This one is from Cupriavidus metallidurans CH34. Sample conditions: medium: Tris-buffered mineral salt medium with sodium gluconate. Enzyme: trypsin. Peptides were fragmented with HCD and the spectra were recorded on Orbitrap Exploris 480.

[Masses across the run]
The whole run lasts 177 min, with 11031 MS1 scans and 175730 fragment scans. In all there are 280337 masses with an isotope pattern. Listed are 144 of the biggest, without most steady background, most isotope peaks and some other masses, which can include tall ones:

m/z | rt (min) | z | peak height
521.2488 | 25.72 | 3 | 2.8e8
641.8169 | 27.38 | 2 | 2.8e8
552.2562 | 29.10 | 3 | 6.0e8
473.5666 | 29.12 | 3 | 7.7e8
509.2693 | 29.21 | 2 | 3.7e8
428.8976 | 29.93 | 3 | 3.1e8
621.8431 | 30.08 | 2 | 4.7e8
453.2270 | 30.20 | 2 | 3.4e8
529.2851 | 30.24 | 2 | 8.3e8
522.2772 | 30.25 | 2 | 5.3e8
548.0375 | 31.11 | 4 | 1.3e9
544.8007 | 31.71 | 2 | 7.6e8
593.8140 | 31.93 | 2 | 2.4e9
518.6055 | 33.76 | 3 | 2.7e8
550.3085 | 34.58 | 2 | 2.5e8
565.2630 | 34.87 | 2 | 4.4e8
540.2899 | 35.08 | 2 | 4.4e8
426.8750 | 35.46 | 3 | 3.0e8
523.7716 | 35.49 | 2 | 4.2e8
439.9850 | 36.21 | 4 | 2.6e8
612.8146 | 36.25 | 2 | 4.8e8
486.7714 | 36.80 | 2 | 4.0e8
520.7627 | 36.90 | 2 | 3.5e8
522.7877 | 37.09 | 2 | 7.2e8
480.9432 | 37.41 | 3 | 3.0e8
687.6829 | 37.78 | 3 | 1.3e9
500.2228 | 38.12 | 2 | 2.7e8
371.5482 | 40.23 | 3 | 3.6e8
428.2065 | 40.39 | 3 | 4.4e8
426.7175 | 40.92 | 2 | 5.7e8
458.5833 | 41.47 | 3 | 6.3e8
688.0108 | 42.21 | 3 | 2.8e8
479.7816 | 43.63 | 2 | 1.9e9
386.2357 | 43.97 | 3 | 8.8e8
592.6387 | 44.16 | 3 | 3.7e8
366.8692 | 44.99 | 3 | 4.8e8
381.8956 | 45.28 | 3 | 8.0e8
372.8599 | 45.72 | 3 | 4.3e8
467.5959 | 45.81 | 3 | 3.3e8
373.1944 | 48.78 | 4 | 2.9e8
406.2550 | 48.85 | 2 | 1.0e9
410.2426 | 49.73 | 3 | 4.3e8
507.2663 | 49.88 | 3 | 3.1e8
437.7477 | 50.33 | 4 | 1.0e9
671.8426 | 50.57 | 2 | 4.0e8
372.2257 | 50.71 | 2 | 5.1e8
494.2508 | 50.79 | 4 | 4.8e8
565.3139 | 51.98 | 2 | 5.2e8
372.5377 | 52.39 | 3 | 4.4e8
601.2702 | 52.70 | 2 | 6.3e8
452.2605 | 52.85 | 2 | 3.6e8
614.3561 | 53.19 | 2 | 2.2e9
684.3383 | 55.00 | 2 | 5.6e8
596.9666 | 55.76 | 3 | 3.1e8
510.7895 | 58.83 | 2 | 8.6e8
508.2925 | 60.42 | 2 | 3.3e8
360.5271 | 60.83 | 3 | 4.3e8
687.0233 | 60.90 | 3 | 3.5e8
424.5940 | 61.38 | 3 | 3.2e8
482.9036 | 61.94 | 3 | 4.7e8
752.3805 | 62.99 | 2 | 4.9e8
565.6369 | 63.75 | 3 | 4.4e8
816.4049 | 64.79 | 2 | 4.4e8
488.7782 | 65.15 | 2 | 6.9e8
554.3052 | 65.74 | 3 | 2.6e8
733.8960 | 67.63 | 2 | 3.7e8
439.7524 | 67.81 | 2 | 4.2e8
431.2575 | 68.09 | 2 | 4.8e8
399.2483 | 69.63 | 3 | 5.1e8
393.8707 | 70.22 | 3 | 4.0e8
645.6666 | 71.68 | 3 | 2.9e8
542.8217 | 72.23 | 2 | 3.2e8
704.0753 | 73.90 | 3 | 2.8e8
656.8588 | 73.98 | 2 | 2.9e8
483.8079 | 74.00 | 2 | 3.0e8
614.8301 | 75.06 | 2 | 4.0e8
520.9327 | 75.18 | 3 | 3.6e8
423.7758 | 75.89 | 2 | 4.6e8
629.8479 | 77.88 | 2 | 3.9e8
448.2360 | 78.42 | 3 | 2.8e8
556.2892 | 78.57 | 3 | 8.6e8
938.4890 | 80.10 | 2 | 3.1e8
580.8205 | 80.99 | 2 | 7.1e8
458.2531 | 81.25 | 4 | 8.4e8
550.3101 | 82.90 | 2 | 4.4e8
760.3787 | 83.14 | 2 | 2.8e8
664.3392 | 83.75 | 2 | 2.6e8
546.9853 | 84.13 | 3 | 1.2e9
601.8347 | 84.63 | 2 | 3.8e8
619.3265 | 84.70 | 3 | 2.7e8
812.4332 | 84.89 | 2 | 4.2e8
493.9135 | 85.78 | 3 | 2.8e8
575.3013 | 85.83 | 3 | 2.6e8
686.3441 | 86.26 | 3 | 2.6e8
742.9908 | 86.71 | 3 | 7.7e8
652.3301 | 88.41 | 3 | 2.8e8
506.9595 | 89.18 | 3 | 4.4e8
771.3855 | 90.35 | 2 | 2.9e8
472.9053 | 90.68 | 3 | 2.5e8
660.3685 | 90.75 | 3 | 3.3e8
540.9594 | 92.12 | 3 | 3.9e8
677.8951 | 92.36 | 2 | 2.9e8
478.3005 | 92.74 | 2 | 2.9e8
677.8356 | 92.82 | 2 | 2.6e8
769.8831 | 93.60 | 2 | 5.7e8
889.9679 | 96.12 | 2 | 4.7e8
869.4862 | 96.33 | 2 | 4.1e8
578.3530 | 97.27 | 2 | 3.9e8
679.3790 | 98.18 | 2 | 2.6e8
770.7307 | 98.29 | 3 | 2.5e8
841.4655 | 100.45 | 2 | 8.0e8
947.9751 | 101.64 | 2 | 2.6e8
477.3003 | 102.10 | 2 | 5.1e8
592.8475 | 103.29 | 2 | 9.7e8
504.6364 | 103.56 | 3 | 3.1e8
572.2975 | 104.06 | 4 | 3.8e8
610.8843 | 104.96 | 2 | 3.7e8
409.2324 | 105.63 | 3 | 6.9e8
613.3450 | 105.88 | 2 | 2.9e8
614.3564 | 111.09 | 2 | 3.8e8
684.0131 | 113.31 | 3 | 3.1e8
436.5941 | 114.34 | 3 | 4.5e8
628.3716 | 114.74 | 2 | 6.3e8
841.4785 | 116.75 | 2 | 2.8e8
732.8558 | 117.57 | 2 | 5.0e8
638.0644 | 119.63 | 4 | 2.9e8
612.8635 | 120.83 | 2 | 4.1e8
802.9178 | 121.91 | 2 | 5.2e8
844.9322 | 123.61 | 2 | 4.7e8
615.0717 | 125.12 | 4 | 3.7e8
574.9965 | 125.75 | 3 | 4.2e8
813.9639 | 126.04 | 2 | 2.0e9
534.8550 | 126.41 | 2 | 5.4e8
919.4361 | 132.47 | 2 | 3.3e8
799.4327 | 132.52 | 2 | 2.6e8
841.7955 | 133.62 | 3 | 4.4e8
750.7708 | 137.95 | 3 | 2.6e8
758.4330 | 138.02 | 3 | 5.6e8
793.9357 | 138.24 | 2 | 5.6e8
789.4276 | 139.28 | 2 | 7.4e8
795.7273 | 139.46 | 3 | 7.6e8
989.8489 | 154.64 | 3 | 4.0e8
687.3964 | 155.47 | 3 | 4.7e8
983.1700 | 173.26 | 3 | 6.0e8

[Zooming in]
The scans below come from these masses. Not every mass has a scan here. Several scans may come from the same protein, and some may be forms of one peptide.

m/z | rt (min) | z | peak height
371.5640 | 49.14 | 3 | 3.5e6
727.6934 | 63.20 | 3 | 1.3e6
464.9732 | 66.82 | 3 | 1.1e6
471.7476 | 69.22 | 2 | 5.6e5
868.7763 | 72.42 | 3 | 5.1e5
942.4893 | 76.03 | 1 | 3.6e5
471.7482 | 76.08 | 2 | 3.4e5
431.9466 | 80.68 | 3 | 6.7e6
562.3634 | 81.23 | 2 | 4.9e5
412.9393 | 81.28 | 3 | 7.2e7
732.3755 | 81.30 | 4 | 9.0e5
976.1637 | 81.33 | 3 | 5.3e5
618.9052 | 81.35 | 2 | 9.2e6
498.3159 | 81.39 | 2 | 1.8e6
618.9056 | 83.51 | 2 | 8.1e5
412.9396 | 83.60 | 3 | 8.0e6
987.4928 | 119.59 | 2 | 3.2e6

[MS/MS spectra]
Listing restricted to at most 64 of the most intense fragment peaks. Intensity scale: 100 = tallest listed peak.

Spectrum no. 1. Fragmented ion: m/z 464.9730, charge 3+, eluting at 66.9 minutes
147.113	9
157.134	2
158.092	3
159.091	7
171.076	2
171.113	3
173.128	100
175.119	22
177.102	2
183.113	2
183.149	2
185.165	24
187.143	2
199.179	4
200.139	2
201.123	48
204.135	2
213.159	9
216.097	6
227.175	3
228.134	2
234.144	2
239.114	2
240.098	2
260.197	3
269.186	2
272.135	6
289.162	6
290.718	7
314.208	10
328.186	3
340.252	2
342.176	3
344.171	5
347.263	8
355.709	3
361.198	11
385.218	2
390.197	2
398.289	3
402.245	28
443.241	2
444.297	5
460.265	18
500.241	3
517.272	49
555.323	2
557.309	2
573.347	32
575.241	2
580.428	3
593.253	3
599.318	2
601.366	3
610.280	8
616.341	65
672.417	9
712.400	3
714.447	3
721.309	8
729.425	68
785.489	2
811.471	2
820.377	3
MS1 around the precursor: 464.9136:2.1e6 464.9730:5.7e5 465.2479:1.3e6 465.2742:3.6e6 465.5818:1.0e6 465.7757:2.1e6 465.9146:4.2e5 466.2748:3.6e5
Peptide matches: no reliable match
Part of the spectrum fits: SLLVDINR (2+), giving y1 175.119, b2 201.123, y2 289.162, b3 314.208, y3 402.245, y4 517.272, y5 616.341, y6 729.425

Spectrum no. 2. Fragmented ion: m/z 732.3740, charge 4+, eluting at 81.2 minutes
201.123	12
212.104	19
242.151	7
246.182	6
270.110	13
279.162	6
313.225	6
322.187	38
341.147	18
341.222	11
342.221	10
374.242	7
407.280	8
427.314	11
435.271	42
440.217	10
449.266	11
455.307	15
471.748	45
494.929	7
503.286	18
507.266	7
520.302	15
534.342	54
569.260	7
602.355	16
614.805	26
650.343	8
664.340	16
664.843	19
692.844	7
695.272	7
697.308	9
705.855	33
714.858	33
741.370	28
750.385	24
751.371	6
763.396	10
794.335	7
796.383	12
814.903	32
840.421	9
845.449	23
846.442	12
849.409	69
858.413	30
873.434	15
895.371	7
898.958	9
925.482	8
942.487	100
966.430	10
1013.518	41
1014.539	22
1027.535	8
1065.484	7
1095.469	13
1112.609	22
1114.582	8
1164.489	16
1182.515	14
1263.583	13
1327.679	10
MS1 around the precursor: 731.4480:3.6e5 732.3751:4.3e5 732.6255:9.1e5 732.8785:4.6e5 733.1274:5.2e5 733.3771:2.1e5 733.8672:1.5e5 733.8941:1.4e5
Peptide matches:
- LAHIVPN[Deamidated]HETDVTAESVVAPNEVEQVK, very likely
Fragment annotation:
246.182	y2
374.242	y3
503.286	y4
602.355	y5
845.449	y7
942.487	y8
471.748	y8^2+
1013.518	y9
507.266	y9^2+
1112.609	y10
322.187	b3
435.271	b4
534.342	b5
614.805	b11^2+
1327.679	b12
664.340	b12^2+
714.858	b13^2+
750.385	b14^2+
814.903	b15^2+
858.413	b16^2+
705.855	b13-H2O^2+
741.370	b14-H2O^2+
849.409	b16-H2O^2+
898.958	b17-H2O^2+
407.280	a4
201.123	VT internal
212.104	PN internal
341.147	PNE internal
440.217	PNEV internal
569.260	PNEVE internal
664.843	b12^2+ isotope

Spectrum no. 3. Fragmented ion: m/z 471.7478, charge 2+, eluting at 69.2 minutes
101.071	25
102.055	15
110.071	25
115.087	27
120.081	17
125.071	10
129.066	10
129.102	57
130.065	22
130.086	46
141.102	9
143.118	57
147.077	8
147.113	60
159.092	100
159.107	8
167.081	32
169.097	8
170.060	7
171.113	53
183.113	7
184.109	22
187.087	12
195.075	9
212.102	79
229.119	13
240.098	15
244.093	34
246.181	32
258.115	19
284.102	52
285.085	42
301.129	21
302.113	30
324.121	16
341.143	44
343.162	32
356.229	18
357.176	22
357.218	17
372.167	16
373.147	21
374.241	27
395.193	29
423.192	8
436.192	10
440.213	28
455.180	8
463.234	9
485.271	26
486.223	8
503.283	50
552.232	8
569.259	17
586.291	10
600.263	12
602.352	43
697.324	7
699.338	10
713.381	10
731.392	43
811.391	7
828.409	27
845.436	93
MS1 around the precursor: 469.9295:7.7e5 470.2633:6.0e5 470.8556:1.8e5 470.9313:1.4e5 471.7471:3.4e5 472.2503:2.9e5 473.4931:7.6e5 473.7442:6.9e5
Compared with scan 2, the neutral mass is about 1983.99 Da lighter. The peaks in common include scan 2's y2, y3, y4, y5 and y7.
Peptide matches:
- PNEVEQVK, near certain
Fragment annotation:
147.113	y1
246.181	y2
374.241	y3
503.283	y4
602.352	y5
731.392	y6
845.436	y7
212.102	b2
341.143	b3
440.213	b4
569.259	b5
697.324	b6
129.102	y1-H2O
130.086	y1-NH3
356.229	y3-H2O
357.218	y3-NH3
485.271	y4-H2O
713.381	y6-H2O
828.409	y7-NH3
195.075	b2-NH3
324.121	b3-NH3
423.192	b4-NH3
552.232	b5-NH3
184.109	a2
463.234	precursor-NH3^2+
229.119	EV internal
244.093	NE internal
343.162	NEV internal
357.176	VEQ internal
486.223	EVEQ internal
101.071	imm. Q
102.055	imm. E

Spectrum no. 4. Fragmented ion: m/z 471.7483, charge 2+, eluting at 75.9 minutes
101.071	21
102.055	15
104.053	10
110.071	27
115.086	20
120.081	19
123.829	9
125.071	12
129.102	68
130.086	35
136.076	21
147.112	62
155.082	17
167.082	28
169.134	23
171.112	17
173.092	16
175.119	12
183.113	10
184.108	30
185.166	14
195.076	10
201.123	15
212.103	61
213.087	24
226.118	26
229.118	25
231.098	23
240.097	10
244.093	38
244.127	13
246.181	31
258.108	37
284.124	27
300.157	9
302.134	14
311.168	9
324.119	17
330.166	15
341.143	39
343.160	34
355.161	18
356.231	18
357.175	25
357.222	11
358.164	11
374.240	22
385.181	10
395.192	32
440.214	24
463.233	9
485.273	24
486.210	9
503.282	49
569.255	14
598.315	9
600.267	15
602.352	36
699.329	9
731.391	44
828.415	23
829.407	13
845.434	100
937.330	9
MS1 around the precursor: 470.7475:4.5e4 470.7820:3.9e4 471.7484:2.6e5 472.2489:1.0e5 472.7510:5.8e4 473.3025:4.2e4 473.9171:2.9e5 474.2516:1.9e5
The same precursor as scan 3, but 7 min later. Recurring here: scan 3's b5, y1, y2, y3, y4, y5, y6 and y7.
Peptide matches:
- PNEVEQVK, near certain
Fragment annotation:
147.112	y1
246.181	y2
374.240	y3
503.282	y4
602.352	y5
731.391	y6
845.434	y7
212.103	b2
341.143	b3
440.214	b4
569.255	b5
129.102	y1-H2O
130.086	y1-NH3
356.231	y3-H2O
485.273	y4-H2O
828.415	y7-NH3
195.076	b2-NH3
324.119	b3-NH3
184.108	a2
463.233	precursor-NH3^2+
201.123	EV-CO internal
229.118	EV internal
240.097	EQ-H2O internal
244.093	NE internal
258.108	EQ internal
343.160	NEV internal
357.175	VEQ internal
101.071	imm. Q
102.055	imm. E

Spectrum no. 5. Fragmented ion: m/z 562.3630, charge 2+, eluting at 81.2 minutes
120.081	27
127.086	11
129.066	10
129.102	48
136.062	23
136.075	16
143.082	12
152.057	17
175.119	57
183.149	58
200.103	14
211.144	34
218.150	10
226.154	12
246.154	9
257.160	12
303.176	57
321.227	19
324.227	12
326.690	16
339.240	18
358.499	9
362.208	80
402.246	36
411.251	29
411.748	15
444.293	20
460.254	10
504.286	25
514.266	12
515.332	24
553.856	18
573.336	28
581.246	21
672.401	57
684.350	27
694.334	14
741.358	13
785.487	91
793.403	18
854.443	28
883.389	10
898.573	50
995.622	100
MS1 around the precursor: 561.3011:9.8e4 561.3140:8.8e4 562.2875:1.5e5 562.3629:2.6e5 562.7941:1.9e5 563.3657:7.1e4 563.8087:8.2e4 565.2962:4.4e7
Peptide matches:
- KPILVEAVVR, near certain
Fragment annotation:
175.119	y1
444.293	y4
573.336	y5
672.401	y6
785.487	y7
898.573	y8
995.622	y9
226.154	b2
339.240	b3
257.160	y2-NH3
321.227	b3-H2O
553.856	precursor-NH3^2+
324.227	PIL internal

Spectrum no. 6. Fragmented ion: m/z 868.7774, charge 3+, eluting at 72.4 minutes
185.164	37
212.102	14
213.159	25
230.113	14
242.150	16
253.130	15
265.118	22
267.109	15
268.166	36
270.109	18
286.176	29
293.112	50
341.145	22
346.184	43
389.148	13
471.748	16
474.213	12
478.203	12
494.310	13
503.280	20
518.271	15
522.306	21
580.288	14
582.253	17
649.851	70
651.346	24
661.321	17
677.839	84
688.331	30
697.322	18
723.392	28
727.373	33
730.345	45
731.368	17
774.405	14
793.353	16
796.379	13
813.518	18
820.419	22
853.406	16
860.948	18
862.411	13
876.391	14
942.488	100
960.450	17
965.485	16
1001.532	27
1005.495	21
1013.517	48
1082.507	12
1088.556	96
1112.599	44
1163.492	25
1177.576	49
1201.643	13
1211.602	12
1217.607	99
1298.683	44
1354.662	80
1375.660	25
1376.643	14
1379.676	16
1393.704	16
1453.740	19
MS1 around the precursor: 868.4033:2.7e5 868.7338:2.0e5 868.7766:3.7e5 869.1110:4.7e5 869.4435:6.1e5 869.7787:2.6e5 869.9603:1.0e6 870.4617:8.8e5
Against scan 2, the neutral mass is about 322.16 Da lighter. The peaks in common include that scan's y4, y8, y8^2+, y9 and y10. Moved by the same mass, divided by the ion's charge: that scan's b16^2+ to 697.322 (b13^2+ here).
Peptide matches:
- IVPNHETDVTAESVVAPNEVEQVK, very likely
Fragment annotation:
503.280	y4
942.488	y8
471.748	y8^2+
1013.517	y9
1112.599	y10
1298.683	y12
649.851	y12^2+
213.159	b2
1005.495	b9
1177.576	b11
697.322	b13^2+
1082.507	y20-NH3^2+
1088.556	b10-H2O
580.288	b11-H2O^2+
1375.660	b13-H2O
1376.643	b13-NH3
688.331	b13-H2O^2+
185.164	a2
268.166	VAP internal
286.176	SVV internal
341.145	PNE internal
478.203	PNHE internal

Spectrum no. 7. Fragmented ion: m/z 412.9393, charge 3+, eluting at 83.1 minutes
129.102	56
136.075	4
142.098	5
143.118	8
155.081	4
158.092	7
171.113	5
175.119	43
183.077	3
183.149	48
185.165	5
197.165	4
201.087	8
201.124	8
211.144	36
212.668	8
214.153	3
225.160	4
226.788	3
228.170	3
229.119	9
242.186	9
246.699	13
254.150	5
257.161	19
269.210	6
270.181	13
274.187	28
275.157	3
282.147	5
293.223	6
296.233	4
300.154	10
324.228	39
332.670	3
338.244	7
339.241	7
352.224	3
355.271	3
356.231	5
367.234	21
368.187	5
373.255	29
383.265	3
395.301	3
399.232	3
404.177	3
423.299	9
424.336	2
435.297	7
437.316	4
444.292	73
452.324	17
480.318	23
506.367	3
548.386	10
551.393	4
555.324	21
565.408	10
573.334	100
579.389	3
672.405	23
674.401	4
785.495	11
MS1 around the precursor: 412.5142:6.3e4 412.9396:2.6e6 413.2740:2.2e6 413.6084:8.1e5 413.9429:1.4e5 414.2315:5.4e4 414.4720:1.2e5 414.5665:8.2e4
Compared with scan 5, this peptide measures about 113.08 Da heavier. Recurring here: scan 5's y1, y4, y5, y6 and y7. Shifted by that mass: that scan's b2 to 339.241 (b3 here), b3 to 452.324 (b4 here).
Peptide matches:
- LKPILVEAVVR, near certain
Fragment annotation:
175.119	y1
274.187	y2
373.255	y3
444.292	y4
573.334	y5
672.405	y6
785.495	y7
242.186	b2
339.241	b3
452.324	b4
565.408	b5
158.092	y1-NH3
257.161	y2-NH3
356.231	y3-NH3
555.324	y5-H2O
225.160	b2-NH3
435.297	b4-NH3
548.386	b5-NH3
324.228	b6-NH3^2+
143.118	AV-CO internal
171.113	AV internal
183.077	EA-H2O internal
183.149	PI-CO internal
201.087	EA internal
201.124	VE-CO internal
211.144	PI internal
229.119	VE internal
270.181	AVV internal
282.147	VEA-H2O internal
300.154	VEA internal
423.299	PILV internal

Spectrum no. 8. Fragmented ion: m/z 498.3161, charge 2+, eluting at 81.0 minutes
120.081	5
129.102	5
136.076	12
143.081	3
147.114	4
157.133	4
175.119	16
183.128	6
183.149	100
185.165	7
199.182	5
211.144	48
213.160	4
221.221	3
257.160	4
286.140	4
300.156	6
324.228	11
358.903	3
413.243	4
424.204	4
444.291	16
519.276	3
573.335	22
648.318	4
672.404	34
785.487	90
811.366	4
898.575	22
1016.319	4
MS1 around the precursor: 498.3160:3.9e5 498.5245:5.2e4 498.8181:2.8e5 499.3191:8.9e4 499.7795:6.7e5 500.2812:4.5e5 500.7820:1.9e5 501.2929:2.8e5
Compared with scan 5, the neutral mass is about 128.09 Da lighter. Shared peaks include that scan's y1, y4, y5, y6, y7 and y8. Moved by the same mass: scan 5's b3 to 211.144 (b2 here).
Peptide matches:
- PILVEAVVR, near certain
Fragment annotation:
175.119	y1
444.291	y4
573.335	y5
672.404	y6
785.487	y7
898.575	y8
211.144	b2
324.228	b3
257.160	y2-NH3
183.149	a2
185.165	LV-CO internal
213.160	LV internal
300.156	VEA internal

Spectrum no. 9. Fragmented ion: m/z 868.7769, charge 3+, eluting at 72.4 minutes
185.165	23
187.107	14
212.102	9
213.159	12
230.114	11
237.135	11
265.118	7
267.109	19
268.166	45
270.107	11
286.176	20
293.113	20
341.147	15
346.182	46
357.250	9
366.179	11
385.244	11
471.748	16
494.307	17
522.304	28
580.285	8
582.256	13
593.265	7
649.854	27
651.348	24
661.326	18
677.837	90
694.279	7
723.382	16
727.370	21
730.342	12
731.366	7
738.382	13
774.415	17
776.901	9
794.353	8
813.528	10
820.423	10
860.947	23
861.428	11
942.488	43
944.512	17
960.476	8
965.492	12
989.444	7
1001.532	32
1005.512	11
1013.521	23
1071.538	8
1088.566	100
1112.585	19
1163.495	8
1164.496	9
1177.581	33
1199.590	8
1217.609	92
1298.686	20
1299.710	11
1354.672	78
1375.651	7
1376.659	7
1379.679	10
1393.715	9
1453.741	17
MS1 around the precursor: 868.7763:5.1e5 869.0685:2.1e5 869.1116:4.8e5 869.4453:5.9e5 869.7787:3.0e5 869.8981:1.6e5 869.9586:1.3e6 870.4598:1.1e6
The same precursor as scan 6 and at about the same time. The peaks in common include scan 6's b9, b11, y8, y8^2+, y9, y10, y12 and y12^2+.
Peptide matches:
- IVPNHETDVTAESVVAPNEVEQVK, very likely
Fragment annotation:
942.488	y8
471.748	y8^2+
1013.521	y9
1112.585	y10
1298.686	y12
649.854	y12^2+
213.159	b2
1005.512	b9
1177.581	b11
580.285	b11-H2O^2+
1375.651	b13-H2O
185.165	a2
1376.659	b13-H2O isotope

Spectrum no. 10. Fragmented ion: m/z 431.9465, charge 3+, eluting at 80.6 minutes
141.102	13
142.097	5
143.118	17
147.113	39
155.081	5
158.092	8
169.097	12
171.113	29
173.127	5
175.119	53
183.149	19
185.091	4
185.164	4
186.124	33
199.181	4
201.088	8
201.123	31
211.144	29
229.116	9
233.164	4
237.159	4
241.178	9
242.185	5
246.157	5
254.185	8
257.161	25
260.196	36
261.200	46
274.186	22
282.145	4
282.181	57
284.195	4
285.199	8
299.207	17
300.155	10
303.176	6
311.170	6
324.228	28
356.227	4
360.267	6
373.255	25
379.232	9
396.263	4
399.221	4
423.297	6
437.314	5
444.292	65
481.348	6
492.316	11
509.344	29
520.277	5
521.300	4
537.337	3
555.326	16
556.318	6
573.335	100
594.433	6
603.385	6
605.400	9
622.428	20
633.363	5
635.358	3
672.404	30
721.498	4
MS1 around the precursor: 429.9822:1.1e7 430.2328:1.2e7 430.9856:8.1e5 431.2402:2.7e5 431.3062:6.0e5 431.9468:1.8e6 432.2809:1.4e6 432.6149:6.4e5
Peptide matches:
- LK[Carbamidomethyl]PILVEAVVR, toss-up
- [Carbamidomethyl]-LKPILVEAVVR, toss-up
These differ only in where the modification sits.
Fragment annotation for the first candidate:
175.119	y1
274.186	y2
373.255	y3
444.292	y4
573.335	y5
672.404	y6
299.207	b2
396.263	b3
509.344	b4
622.428	b5
721.498	b6
158.092	y1-NH3
257.161	y2-NH3
356.227	y3-NH3
555.326	y5-H2O
282.181	b2-NH3
141.102	b2-H2O^2+
379.232	b3-NH3
492.316	b4-NH3
605.400	b5-NH3
481.348	a4
594.433	a5
143.118	AV-CO internal
171.113	AV internal
183.149	PI-CO internal
201.088	EA internal
201.123	VE-CO internal
211.144	PI internal
229.116	VE internal
282.145	VEA-H2O internal
300.155	VEA internal
324.228	PIL internal
399.221	VEAV internal
423.297	PILV internal

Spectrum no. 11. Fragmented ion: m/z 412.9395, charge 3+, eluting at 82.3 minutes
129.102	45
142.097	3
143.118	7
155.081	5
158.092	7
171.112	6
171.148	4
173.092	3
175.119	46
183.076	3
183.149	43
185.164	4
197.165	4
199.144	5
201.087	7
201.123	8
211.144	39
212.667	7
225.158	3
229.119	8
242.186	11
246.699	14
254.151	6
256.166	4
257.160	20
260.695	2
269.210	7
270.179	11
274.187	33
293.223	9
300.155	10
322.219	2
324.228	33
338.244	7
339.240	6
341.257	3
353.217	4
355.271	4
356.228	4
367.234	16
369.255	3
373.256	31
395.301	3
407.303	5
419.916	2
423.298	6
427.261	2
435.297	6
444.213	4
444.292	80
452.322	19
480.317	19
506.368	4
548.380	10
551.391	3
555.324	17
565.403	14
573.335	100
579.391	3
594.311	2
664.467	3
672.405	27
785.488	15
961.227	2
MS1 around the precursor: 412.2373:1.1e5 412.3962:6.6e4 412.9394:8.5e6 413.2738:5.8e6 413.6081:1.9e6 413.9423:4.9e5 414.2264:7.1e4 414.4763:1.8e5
Same precursor as scan 7. The peaks in common include that scan's b5, y1, y2, y3, y4, y5, y6 and y7.
Peptide matches:
- LKPILVEAVVR, near certain
Fragment annotation:
175.119	y1
274.187	y2
373.256	y3
444.292	y4
573.335	y5
672.405	y6
785.488	y7
242.186	b2
339.240	b3
452.322	b4
565.403	b5
158.092	y1-NH3
257.160	y2-NH3
356.228	y3-NH3
427.261	y4-NH3
555.324	y5-H2O
225.158	b2-NH3
435.297	b4-NH3
548.380	b5-NH3
324.228	b6-NH3^2+
143.118	AV-CO internal
171.112	AV internal
171.148	VV-CO internal
173.092	EA-CO internal
183.076	EA-H2O internal
183.149	PI-CO internal
199.144	VV internal
201.087	EA internal
201.123	VE-CO internal
211.144	PI internal
229.119	VE internal
270.179	AVV internal
300.155	VEA internal
423.298	PILV internal

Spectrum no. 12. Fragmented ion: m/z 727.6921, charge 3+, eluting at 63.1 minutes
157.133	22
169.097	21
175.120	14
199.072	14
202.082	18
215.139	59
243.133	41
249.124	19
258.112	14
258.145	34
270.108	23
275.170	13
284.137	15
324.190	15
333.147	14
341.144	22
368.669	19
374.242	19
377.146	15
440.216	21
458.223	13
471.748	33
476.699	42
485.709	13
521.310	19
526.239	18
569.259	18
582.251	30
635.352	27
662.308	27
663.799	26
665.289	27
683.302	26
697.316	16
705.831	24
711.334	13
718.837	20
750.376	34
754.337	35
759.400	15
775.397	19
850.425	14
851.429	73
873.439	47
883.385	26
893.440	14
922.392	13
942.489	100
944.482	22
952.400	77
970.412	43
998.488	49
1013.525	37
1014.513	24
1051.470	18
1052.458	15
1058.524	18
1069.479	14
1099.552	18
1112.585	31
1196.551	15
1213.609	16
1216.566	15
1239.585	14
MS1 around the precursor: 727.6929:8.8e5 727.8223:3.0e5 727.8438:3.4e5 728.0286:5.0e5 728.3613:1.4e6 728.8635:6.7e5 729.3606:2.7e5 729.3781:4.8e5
Against scan 9, this peptide measures about 423.25 Da lighter. The peaks in common include scan 9's y8, y8^2+, y9 and y10. Shifted by that mass: that scan's b9 to 582.251 (b5 here), b11 to 754.337 (b7 here).
Peptide matches:
- HETDVTAESVVAPNEVEQVK, very likely
Fragment annotation:
374.242	y3
942.489	y8
471.748	y8^2+
1013.525	y9
1112.585	y10
582.251	b5
683.302	b6
754.337	b7
883.385	b8
970.412	b9
485.709	b9^2+
1069.479	b10
1239.585	b12
665.289	b6-H2O
333.147	b6-H2O^2+
368.669	b7-H2O^2+
952.400	b9-H2O
476.699	b9-H2O^2+
1051.470	b10-H2O
526.239	b10-H2O^2+
341.144	PNE internal
440.216	PNEV internal
569.259	PNEVE internal
697.316	PNEVEQ internal

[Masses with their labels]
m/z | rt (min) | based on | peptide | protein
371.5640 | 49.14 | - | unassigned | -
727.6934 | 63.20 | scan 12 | HETDVTAESVVAPNEVEQVK | purC
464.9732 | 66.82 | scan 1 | unassigned | -
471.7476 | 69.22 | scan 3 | PNEVEQVK | purC
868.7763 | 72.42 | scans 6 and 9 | IVPNHETDVTAESVVAPNEVEQVK | purC
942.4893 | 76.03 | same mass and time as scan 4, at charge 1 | PNEVEQVK | purC
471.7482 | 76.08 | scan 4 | PNEVEQVK | purC
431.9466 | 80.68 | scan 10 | LK[Carbamidomethyl]PILVEAVVR (site uncertain) | purC
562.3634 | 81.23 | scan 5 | KPILVEAVVR | purC
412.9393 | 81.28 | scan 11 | LKPILVEAVVR | purC
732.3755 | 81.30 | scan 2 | LAHIVPN[Deamidated]HETDVTAESVVAPNEVEQVK | purC
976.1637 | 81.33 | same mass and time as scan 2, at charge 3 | LAHIVPN[Deamidated]HETDVTAESVVAPNEVEQVK | purC
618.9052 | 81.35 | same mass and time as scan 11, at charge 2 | LKPILVEAVVR | purC
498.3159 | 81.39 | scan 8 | PILVEAVVR | purC
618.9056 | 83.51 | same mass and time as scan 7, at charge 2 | LKPILVEAVVR | purC
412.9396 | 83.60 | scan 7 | LKPILVEAVVR | purC
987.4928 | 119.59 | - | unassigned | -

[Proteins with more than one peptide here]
- Scans 2, 3, 4, 5, 6, 7, 8, 9, 10, 11 and 12: 7 peptides of Phosphoribosylaminoimidazole-succinocarboxamide synthase (purC, Q1LR36). These scans cover residues 69-95 and 104-114 of its 302 residues.